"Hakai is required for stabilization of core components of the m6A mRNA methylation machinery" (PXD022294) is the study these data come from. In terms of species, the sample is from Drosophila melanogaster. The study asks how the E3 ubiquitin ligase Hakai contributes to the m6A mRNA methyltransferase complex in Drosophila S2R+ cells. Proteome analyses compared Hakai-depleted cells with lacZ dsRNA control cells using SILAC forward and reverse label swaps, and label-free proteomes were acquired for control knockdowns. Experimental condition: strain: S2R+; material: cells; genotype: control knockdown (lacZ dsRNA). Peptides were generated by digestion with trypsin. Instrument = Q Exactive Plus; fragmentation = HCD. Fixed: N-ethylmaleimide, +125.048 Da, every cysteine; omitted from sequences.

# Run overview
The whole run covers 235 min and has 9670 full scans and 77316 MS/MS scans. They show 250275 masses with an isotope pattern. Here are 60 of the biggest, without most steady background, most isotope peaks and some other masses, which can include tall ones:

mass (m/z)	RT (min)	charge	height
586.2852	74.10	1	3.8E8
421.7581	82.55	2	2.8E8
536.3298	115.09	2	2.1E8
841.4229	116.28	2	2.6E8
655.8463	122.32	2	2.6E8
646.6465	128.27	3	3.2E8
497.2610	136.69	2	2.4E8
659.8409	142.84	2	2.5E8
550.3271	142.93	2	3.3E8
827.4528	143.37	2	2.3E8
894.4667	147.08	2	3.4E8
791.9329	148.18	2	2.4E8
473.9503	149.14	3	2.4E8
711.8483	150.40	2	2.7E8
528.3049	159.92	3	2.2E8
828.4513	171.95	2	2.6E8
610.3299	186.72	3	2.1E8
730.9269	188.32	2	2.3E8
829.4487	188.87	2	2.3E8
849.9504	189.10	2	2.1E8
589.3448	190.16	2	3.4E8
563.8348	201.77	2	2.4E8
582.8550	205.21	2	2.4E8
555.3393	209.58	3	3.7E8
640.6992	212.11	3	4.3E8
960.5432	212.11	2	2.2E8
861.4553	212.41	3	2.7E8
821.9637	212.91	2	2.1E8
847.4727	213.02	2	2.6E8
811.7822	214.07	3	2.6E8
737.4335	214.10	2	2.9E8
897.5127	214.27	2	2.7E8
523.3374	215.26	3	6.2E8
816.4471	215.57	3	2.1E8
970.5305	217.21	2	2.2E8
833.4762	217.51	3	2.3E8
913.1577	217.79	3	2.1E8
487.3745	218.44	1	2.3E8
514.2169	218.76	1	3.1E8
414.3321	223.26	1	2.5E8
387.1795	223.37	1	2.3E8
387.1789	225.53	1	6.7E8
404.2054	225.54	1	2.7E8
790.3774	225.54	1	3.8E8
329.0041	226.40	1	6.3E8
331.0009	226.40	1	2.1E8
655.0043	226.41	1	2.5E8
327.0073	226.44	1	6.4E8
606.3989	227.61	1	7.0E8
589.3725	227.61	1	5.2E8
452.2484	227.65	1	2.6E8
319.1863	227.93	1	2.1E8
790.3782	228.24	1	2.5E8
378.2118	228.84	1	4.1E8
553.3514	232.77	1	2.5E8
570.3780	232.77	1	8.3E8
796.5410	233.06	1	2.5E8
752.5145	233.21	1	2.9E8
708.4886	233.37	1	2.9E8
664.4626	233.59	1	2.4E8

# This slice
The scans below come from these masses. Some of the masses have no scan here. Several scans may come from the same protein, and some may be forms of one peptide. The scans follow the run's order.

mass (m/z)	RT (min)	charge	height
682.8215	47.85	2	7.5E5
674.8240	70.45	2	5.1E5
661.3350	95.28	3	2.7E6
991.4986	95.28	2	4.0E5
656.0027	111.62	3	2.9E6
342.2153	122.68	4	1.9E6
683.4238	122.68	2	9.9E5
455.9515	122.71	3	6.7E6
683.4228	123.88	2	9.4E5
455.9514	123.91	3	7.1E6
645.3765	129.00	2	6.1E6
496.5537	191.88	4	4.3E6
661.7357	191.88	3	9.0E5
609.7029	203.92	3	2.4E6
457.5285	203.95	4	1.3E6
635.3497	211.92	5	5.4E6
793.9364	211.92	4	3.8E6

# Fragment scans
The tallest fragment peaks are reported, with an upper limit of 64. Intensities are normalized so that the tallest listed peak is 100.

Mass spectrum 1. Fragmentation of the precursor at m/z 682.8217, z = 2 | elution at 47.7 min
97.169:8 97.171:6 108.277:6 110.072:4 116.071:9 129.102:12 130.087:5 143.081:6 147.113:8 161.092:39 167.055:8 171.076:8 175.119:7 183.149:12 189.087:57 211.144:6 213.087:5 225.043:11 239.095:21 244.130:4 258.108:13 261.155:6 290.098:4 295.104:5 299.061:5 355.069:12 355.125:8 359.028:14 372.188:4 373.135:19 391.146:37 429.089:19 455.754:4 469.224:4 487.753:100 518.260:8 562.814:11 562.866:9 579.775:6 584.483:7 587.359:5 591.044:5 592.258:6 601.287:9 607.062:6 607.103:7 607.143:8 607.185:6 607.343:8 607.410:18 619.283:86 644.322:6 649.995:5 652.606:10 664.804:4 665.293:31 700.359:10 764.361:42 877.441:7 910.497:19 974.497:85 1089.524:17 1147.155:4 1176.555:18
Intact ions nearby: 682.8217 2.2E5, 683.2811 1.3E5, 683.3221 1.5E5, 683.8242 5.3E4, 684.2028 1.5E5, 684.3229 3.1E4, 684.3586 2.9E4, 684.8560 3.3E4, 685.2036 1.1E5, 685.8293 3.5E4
Candidate: TSSDPIVM(ox)EQNK (99%)
Ion assignments: 129.102: y(1)-H2O | 130.087: y(1)-NH3 | 147.113: y(1) | 161.092: a(2) | 171.076: b(2)-H2O | 183.149: int(PI-CO) | 189.087: b(2) | 211.144: int(PI) | 213.087: int(DP) | 244.130: y(2)-NH3 | 258.108: b(3)-H2O | 261.155: y(2) | 290.098: int(SSD) | 372.188: y(3)-NH3 | 373.135: b(4)-H2O | 391.146: b(4) | 455.754: y(8)-CH4SO 2+ | 487.753: y(8) 2+ | 518.260: y(4) | 579.775: y(10)-H2O 2+ | 601.287: b(6) | 665.293: y(5) | 700.359: y(6)-CH4SO | 764.361: y(6) | 877.441: y(7) | 910.497: y(8)-CH4SO | 974.497: y(8) | 1089.524: y(9) | 1176.555: y(10)

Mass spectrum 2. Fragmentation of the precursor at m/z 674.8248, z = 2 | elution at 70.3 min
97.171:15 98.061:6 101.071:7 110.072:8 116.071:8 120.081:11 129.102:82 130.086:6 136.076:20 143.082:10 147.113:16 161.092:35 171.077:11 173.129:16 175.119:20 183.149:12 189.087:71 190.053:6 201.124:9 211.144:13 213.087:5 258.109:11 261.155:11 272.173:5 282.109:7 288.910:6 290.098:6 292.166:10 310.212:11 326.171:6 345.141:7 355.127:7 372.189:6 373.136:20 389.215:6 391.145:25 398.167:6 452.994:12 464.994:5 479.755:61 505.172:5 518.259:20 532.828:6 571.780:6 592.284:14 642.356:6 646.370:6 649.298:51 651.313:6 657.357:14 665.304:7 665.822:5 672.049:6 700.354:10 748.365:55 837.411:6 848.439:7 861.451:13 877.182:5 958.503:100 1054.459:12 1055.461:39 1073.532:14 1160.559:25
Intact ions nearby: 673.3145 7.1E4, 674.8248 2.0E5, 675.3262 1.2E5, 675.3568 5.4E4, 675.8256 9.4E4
Compared with scan 1, the neutral mass is about 15.99 Da lighter. Shared peaks include scan 1's b(2), b(4), y(1), y(2) and y(4). Shifted by that mass, divided by the ion's charge: scan 1's y(5) to 649.298, y(6) to 748.365, y(7) to 861.451, y(8) to 958.503, y(8) 2+ to 479.755.
Candidate: TSSDPIVMEQNK (99%)
Ion assignments: 101.071: imm(Q) | 129.102: y(1)-H2O | 130.086: y(1)-NH3 | 147.113: y(1) | 161.092: a(2) | 171.077: b(2)-H2O | 183.149: int(PI-CO) | 189.087: b(2) | 211.144: int(PI) | 213.087: int(DP) | 258.109: b(3)-H2O | 261.155: y(2) | 290.098: int(SSD) | 310.212: int(PIV) | 326.171: int(DPI) | 372.189: y(3)-NH3 | 373.136: b(4)-H2O | 389.215: y(3) | 391.145: b(4) | 479.755: y(8) 2+ | 518.259: y(4) | 571.780: y(10)-H2O 2+ | 649.298: y(5) | 665.822: prec-H2O 2+ | 700.354: b(7) | 748.365: y(6) | 861.451: y(7) | 958.503: y(8) | 1073.532: y(9) | 1160.559: y(10)

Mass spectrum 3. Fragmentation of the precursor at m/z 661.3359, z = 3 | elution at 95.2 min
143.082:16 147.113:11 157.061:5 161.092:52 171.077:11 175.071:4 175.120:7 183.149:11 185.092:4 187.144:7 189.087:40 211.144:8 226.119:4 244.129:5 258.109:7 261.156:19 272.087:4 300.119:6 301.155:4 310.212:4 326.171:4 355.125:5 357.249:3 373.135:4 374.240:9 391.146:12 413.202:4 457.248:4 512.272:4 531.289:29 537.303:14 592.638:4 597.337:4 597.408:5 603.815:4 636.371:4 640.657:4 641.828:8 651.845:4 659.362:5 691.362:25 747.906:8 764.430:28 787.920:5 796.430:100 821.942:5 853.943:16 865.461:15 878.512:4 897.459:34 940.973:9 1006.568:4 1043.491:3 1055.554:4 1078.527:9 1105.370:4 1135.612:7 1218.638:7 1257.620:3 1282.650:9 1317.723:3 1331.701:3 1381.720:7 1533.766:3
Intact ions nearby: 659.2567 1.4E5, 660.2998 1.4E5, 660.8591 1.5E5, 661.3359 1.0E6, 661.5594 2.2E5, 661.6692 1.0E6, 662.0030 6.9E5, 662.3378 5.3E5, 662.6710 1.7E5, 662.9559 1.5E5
Compared with scan 1, the neutral mass is about 617.36 Da heavier. Recurring here: that scan's b(2), b(4), y(1) and y(2). Shifted by that mass, divided by the ion's charge: that scan's y(4) to 1135.612 (y(9) here), y(5) to 1282.650 (y(10) here), y(6) to 1381.720 (y(11) here), y(8) 2+ to 796.430 (y(13) 2+ here).
Candidate: TSSDPIVM(ox)EQNKVYLNK (99%)
Ion assignments: 147.113: y(1) | 157.061: int(SS-H2O) | 161.092: a(2) | 171.077: b(2)-H2O | 175.071: int(SS) | 183.149: int(PI-CO) | 189.087: b(2) | 211.144: int(PI) | 244.129: y(2)-NH3 | 258.109: b(3)-H2O | 261.156: y(2) | 300.119: int(SDP) | 310.212: int(PIV) | 326.171: int(DPI) | 373.135: b(4)-H2O | 374.240: y(3) | 391.146: b(4) | 413.202: int(SDPI) | 457.248: int(PIVM(ox)) | 537.303: y(4) | 636.371: y(5) | 641.828: y(10) 2+ | 659.362: y(11)-CH4SO 2+ | 691.362: y(11) 2+ | 747.906: y(12) 2+ | 764.430: y(13)-CH4SO 2+ | 787.920: y(13)-NH3 2+ | 796.430: y(13) 2+ | 821.942: y(14)-CH4SO 2+ | 853.943: y(14) 2+ | 865.461: y(15)-CH4SO 2+ | 878.512: y(7) | 897.459: y(15) 2+ | 940.973: y(16) 2+ | 1006.568: y(8) | 1135.612: y(9) | 1282.650: y(10) | 1317.723: y(11)-CH4SO | 1381.720: y(11)

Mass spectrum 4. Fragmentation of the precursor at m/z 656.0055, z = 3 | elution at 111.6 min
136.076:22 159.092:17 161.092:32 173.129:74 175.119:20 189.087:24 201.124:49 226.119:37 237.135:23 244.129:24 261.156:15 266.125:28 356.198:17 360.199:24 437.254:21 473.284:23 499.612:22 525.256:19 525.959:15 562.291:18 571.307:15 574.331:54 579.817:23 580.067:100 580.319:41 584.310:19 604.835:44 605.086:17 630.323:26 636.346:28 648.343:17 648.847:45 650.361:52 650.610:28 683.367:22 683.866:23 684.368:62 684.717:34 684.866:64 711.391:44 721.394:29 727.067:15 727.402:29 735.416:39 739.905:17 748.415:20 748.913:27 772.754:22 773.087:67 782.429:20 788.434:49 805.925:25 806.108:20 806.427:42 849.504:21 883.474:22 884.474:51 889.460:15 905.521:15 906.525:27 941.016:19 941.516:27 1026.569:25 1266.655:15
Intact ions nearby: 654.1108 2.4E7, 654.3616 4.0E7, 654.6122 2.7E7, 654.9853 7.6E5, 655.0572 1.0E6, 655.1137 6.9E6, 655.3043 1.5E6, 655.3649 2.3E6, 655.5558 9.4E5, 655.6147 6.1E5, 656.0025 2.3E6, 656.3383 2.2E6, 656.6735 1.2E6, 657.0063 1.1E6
Compared with scan 3, this peptide measures about 15.99 Da lighter. Recurring here: scan 3's b(2) and y(2). Moved by the same mass, divided by the ion's charge: scan 3's y(10) to 1266.655, y(11) 2+ to 683.367, y(12) 2+ to 739.905, y(13) 2+ to 788.434, y(15) 2+ to 889.460.
Candidate: TSSDPIVMEQNKVYLNK (90%)
Ion assignments: 136.076: imm(Y) | 161.092: a(2) | 189.087: b(2) | 244.129: y(2)-NH3 | 261.156: y(2) | 683.367: y(11) 2+ | 683.866: y(11) 2+ isotope | 739.905: y(12) 2+ | 788.434: y(13) 2+ | 889.460: y(15) 2+ | 1266.655: y(10)

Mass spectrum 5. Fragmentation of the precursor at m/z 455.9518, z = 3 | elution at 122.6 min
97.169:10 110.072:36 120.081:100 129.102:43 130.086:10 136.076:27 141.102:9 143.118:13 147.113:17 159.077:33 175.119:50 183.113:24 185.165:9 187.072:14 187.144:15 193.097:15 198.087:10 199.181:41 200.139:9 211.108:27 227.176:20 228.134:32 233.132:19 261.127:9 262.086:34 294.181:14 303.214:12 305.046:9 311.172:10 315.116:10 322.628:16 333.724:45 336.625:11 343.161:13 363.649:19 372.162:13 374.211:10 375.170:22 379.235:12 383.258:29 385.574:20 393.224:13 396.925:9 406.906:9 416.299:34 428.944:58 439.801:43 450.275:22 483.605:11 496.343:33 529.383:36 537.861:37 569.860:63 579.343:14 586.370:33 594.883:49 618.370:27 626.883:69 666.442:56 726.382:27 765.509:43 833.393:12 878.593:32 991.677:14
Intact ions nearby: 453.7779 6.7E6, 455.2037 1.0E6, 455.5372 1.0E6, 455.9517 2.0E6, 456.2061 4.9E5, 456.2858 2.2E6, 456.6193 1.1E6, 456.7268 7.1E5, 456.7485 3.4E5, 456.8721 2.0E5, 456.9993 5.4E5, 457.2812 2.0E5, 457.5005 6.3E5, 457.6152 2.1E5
Candidate: LNM(ox)ILVHILKR (99%)
Ion assignments: 110.072: imm(H) | 175.119: y(1) | 199.181: int(IL-CO) | 200.139: a(2) | 211.108: b(2)-NH3 | 227.176: int(IL) | 228.134: b(2) | 233.132: int(M(ox)I-CO) | 261.127: int(M(ox)I) | 262.086: int(NM(ox)) | 303.214: y(2) | 311.172: b(3)-CH4SO | 333.724: y(5) 2+ | 374.211: int(M(ox)IL) | 375.170: b(3) | 383.258: y(6) 2+ | 416.299: y(3) | 439.801: y(7) 2+ | 450.275: prec-NH3 3+ | 496.343: y(8) 2+ | 529.383: y(4) | 537.861: y(9)-CH4SO 2+ | 569.860: y(9) 2+ | 594.883: y(10)-CH4SO 2+ | 618.370: y(10)-NH3 2+ | 626.883: y(10) 2+ | 666.442: y(5) | 765.509: y(6) | 878.593: y(7) | 991.677: y(8)

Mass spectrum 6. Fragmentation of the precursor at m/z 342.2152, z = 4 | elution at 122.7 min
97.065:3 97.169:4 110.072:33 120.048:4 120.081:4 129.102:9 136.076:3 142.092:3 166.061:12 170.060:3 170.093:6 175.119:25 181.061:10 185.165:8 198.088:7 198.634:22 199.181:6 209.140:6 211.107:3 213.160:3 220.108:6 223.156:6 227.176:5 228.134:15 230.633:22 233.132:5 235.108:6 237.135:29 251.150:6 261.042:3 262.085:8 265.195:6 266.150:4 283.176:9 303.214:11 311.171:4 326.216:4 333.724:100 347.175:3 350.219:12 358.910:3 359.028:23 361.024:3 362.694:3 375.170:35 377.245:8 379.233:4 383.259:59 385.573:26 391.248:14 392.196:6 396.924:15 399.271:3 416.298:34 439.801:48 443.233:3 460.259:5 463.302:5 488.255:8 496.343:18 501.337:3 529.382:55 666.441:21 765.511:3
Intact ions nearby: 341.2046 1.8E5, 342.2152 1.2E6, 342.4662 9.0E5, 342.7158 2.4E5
Same neutral mass as scan 5, in a different charge state and at about the same time. The peaks in common include scan 5's y(3), y(4), y(5), y(5) 2+, y(6), y(6) 2+, y(7) 2+ and y(8) 2+.
Candidate: LNM(ox)ILVHILKR (99%)
Ion assignments: 110.072: imm(H) | 175.119: y(1) | 185.165: int(LV-CO) | 199.181: int(IL-CO) | 209.140: int(VH-CO) | 211.107: b(2)-NH3 | 213.160: int(LV) | 223.156: int(HI-CO) | 227.176: int(IL) | 228.134: b(2) | 237.135: int(VH) | 251.150: int(HI) | 262.085: int(NM(ox)) | 265.195: y(4) 2+ | 303.214: y(2) | 311.171: b(3)-CH4SO | 326.216: prec-CH4SO 4+ | 333.724: y(5) 2+ | 347.175: a(3) | 350.219: int(LVH) | 375.170: b(3) | 383.259: y(6) 2+ | 399.271: y(3)-NH3 | 416.298: y(3) | 439.801: y(7) 2+ | 460.259: a(4) | 463.302: int(ILVH) | 488.255: b(4) | 496.343: y(8) 2+ | 529.382: y(4) | 666.441: y(5) | 765.511: y(6)

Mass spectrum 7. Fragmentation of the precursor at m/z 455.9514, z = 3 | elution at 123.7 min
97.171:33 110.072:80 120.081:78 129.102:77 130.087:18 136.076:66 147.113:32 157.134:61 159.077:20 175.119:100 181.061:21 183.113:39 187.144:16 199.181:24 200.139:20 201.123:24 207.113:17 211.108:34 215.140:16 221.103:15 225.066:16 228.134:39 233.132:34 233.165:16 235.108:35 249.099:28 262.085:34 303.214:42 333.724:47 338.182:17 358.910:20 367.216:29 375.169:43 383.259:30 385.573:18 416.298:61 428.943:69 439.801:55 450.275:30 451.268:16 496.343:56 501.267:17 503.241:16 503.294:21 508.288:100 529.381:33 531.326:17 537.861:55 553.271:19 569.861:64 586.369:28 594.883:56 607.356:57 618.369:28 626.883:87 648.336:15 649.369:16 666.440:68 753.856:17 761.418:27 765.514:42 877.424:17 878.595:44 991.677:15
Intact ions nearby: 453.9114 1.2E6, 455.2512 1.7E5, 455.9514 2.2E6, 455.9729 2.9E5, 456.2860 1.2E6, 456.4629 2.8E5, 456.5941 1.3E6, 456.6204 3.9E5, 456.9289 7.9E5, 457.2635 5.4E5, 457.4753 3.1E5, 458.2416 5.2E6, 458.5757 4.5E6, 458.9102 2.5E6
The same neutral mass as scan 6, at another charge. Recurring here: that scan's y(3), y(4), y(5), y(5) 2+, y(6), y(6) 2+, y(7) 2+ and y(8) 2+.
Candidate: LNM(ox)ILVHILKR (99%)
Ion assignments: 110.072: imm(H) | 175.119: y(1) | 200.139: a(2) | 211.108: b(2)-NH3 | 228.134: b(2) | 262.085: int(NM(ox)) | 303.214: y(2) | 333.724: y(5) 2+ | 375.169: b(3) | 383.259: y(6) 2+ | 416.298: y(3) | 439.801: y(7) 2+ | 450.275: prec-NH3 3+ | 496.343: y(8) 2+ | 529.381: y(4) | 537.861: y(9)-CH4SO 2+ | 569.861: y(9) 2+ | 594.883: y(10)-CH4SO 2+ | 618.369: y(10)-NH3 2+ | 626.883: y(10) 2+ | 666.440: y(5) | 765.514: y(6) | 878.595: y(7) | 991.677: y(8)

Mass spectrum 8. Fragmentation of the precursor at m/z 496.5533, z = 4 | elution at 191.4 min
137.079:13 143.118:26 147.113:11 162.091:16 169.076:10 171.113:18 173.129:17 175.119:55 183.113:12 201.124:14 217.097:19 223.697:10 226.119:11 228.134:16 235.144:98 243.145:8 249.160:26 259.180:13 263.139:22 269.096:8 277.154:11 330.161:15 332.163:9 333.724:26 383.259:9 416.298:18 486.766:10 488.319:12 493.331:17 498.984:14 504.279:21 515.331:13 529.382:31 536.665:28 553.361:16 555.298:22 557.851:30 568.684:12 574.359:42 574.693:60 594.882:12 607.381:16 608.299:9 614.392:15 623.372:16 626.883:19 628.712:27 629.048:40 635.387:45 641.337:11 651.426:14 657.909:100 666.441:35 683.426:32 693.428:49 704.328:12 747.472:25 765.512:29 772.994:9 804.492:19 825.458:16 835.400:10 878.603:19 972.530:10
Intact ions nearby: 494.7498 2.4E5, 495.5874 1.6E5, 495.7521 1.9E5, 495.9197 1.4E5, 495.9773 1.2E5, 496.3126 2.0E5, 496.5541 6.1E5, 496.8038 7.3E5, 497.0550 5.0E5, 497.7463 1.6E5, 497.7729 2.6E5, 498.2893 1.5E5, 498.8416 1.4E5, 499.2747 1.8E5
Relative to scan 5, the neutral mass is about 617.35 Da heavier. The peaks in common include scan 5's y(3), y(4), y(5), y(5) 2+, y(6), y(6) 2+, y(7) and y(10) 2+.
Candidate: VYLNKLNM(ox)ILVHILKR (99%)
Ion assignments: 175.119: y(1) | 235.144: a(2) | 263.139: b(2) | 333.724: y(5) 2+ | 383.259: y(6) 2+ | 416.298: y(3) | 529.382: y(4) | 536.665: y(13) 3+ | 574.359: y(14) 3+ | 574.693: y(14) 3+ isotope | 594.882: y(10)-CH4SO 2+ | 626.883: y(10) 2+ | 628.712: y(15) 3+ | 629.048: y(15) 3+ isotope | 651.426: y(11)-CH4SO 2+ | 666.441: y(5) | 683.426: y(11) 2+ | 747.472: y(12) 2+ | 765.512: y(6) | 804.492: y(13) 2+ | 878.603: y(7)

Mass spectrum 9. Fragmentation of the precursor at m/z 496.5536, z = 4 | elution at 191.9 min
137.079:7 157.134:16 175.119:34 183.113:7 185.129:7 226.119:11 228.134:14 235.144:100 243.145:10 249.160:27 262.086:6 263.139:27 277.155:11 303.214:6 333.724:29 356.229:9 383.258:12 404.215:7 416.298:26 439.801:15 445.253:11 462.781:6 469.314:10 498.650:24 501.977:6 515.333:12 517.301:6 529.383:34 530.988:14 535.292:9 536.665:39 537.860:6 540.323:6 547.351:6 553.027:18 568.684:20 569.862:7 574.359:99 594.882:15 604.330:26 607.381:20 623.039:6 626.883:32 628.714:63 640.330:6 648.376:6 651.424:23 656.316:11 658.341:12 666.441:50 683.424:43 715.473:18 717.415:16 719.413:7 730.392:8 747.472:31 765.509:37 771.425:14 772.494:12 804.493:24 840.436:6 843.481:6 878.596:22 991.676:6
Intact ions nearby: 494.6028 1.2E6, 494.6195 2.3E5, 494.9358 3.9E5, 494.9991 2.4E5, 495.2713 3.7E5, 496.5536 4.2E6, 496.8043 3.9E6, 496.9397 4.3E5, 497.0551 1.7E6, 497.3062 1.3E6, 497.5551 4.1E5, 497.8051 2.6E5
The same precursor as scan 8 and at about the same time. Recurring here: scan 8's y(7), y(10) 2+, y(11) 2+, y(12) 2+, y(13) 2+, y(13) 3+, y(14) 3+ and y(15) 3+.
Candidate: VYLNKLNM(ox)ILVHILKR (99%)
Ion assignments: 175.119: y(1) | 228.134: int(LN) | 235.144: a(2) | 243.145: int(NK) | 249.160: int(YL-CO) | 262.086: int(NM(ox)) | 263.139: b(2) | 277.155: int(YL) | 303.214: y(2) | 333.724: y(5) 2+ | 356.229: int(LNK) | 383.258: y(6) 2+ | 416.298: y(3) | 439.801: y(7) 2+ | 469.314: int(LNKL) | 498.650: y(12) 3+ | 529.383: y(4) | 536.665: y(13) 3+ | 537.860: y(9)-CH4SO 2+ | 569.862: y(9) 2+ | 574.359: y(14) 3+ | 594.882: y(10)-CH4SO 2+ | 626.883: y(10) 2+ | 628.714: y(15) 3+ | 651.424: y(11)-CH4SO 2+ | 666.441: y(5) | 683.424: y(11) 2+ | 715.473: y(12)-CH4SO 2+ | 747.472: y(12) 2+ | 765.509: y(6) | 772.494: y(13)-CH4SO 2+ | 804.493: y(13) 2+ | 878.596: y(7) | 991.676: y(8)

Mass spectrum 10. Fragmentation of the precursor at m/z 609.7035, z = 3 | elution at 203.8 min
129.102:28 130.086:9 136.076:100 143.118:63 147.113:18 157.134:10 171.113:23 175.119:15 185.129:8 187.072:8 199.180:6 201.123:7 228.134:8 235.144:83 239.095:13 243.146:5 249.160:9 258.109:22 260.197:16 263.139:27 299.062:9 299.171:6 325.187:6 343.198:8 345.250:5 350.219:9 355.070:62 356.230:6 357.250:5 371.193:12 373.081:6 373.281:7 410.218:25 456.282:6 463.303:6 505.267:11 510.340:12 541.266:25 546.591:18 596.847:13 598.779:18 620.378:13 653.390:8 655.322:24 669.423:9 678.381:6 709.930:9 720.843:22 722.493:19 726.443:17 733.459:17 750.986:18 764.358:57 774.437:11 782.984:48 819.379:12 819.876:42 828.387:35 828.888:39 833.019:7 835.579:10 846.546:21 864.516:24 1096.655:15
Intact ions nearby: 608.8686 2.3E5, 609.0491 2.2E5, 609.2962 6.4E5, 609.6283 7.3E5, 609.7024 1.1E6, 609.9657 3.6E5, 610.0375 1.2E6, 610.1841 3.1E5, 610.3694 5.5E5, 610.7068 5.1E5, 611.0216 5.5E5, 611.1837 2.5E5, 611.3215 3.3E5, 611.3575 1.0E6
Against scan 8, the neutral mass is about 156.10 Da lighter. Recurring here: scan 8's b(2). Shifted by that mass, divided by the ion's charge: scan 8's y(3) to 260.197 (y(2) here), y(4) to 373.281 (y(3) here), y(5) to 510.340 (y(4) here), y(7) to 722.493 (y(6) here), y(12) 2+ to 669.423 (y(11) 2+ here).
Candidate: VYLNKLNM(ox)ILVHILK (99%)
Ion assignments: 129.102: y(1)-H2O | 130.086: y(1)-NH3 | 136.076: imm(Y) | 147.113: y(1) | 235.144: a(2) | 260.197: y(2) | 263.139: b(2) | 350.219: int(LVH) | 356.230: int(LNK) | 373.281: y(3) | 463.303: int(ILVH) | 510.340: y(4) | 669.423: y(11) 2+ | 722.493: y(6) | 726.443: y(12) 2+ | 750.986: y(13)-CH4SO 2+ | 782.984: y(13) 2+ | 835.579: y(7) | 864.516: y(14) 2+ | 1096.655: y(9)

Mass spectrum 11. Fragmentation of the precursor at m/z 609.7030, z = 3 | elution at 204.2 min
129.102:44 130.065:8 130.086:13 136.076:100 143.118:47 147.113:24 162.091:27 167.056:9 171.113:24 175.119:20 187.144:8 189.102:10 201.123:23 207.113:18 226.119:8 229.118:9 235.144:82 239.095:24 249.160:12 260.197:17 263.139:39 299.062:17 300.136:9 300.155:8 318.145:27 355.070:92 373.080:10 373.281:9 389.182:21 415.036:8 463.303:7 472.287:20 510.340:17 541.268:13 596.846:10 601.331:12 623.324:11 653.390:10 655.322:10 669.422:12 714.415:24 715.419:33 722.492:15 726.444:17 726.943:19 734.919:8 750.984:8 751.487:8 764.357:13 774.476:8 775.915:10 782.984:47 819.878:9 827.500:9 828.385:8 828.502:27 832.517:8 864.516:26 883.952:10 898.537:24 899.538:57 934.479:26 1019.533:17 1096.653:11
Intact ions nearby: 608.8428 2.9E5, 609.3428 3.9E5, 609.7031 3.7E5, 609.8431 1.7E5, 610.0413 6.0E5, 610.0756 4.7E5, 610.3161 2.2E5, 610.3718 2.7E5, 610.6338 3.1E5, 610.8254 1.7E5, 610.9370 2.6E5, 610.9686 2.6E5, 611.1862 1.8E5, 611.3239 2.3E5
The same precursor as scan 10 and at about the same time. Recurring here: that scan's y(3), y(4), y(6), y(9), y(11) 2+, y(12) 2+, y(13) 2+ and y(14) 2+.
Candidate: VYLNKLNM(ox)ILVHILK (99%)
Ion assignments: 129.102: y(1)-H2O | 130.086: y(1)-NH3 | 136.076: imm(Y) | 147.113: y(1) | 187.144: y(3) 2+ | 235.144: a(2) | 260.197: y(2) | 263.139: b(2) | 373.281: y(3) | 463.303: int(ILVH) | 510.340: y(4) | 601.331: b(5)-NH3 | 669.422: y(11) 2+ | 714.415: b(6)-NH3 | 722.492: y(6) | 726.444: y(12) 2+ | 726.943: y(12) 2+ isotope | 750.984: y(13)-CH4SO 2+ | 751.487: y(13)-CH4SO 2+ isotope | 774.476: y(13)-NH3 2+ | 782.984: y(13) 2+ | 832.517: y(14)-CH4SO 2+ | 864.516: y(14) 2+ | 1096.653: y(9)

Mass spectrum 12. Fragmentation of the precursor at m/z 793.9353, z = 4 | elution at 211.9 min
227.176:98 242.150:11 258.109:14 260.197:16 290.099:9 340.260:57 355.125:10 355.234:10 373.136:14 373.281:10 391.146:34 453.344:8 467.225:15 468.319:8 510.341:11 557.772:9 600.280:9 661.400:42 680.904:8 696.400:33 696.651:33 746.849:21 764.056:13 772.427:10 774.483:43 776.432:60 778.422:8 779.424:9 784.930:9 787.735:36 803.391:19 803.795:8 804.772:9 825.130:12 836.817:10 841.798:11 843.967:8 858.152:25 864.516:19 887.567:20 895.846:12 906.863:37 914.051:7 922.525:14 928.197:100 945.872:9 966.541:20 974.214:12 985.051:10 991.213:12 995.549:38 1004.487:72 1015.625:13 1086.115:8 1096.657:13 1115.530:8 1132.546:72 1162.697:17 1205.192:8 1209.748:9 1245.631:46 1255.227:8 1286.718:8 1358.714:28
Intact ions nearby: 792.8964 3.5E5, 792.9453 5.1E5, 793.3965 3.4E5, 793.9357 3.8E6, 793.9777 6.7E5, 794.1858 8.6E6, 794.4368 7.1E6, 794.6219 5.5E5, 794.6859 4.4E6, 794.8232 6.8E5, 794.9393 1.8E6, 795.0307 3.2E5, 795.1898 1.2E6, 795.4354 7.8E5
Compared with scan 10, this peptide measures about 1345.62 Da heavier. The peaks in common include that scan's y(2), y(3), y(4), y(9) and y(14) 2+.
Candidate: TSSDPIVM(ox)EQNKVYLNKLNM(ox)ILVHILK (99%)
Ion assignments: 258.109: b(3)-H2O | 260.197: y(2) | 290.099: int(SSD) | 373.136: b(4)-H2O | 373.281: y(3) | 391.146: b(4) | 510.341: y(4) | 825.130: y(20) 3+ | 858.152: y(21) 3+ | 864.516: y(14) 2+ | 895.846: y(22) 3+ | 914.051: y(15) 2+ | 928.197: y(23) 3+ | 966.541: y(24) 3+ | 995.549: y(25) 3+ | 1096.657: y(9) | 1209.748: y(10) | 1286.718: y(21) 2+

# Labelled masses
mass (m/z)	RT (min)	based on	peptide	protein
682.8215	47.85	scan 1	TSSDPIVM(ox)EQNK	emb
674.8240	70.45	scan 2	TSSDPIVMEQNK	emb
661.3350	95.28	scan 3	TSSDPIVM(ox)EQNKVYLNK	emb
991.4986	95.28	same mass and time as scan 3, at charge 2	TSSDPIVM(ox)EQNKVYLNK	emb
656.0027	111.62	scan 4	TSSDPIVMEQNKVYLNK	emb
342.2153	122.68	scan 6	LNM(ox)ILVHILKR	emb
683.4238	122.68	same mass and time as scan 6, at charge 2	LNM(ox)ILVHILKR	emb
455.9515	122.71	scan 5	LNM(ox)ILVHILKR	emb
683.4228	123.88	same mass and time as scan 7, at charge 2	LNM(ox)ILVHILKR	emb
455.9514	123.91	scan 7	LNM(ox)ILVHILKR	emb
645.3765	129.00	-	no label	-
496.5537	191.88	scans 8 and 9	VYLNKLNM(ox)ILVHILKR	emb
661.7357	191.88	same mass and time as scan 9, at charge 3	VYLNKLNM(ox)ILVHILKR	emb
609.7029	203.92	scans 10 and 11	VYLNKLNM(ox)ILVHILK	emb
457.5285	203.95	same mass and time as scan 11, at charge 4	VYLNKLNM(ox)ILVHILK	emb
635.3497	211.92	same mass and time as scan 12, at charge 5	TSSDPIVM(ox)EQNKVYLNKLNM(ox)ILVHILK	emb
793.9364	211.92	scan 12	TSSDPIVM(ox)EQNKVYLNKLNM(ox)ILVHILK	emb

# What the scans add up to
- Scans 1, 2, 3, 4, 5, 6, 7, 8, 9, 10, 11 and 12: 6 peptides of Exportin-1 (emb, Q9TVM2). These scans cover residues 110-137 of its 1063 residues.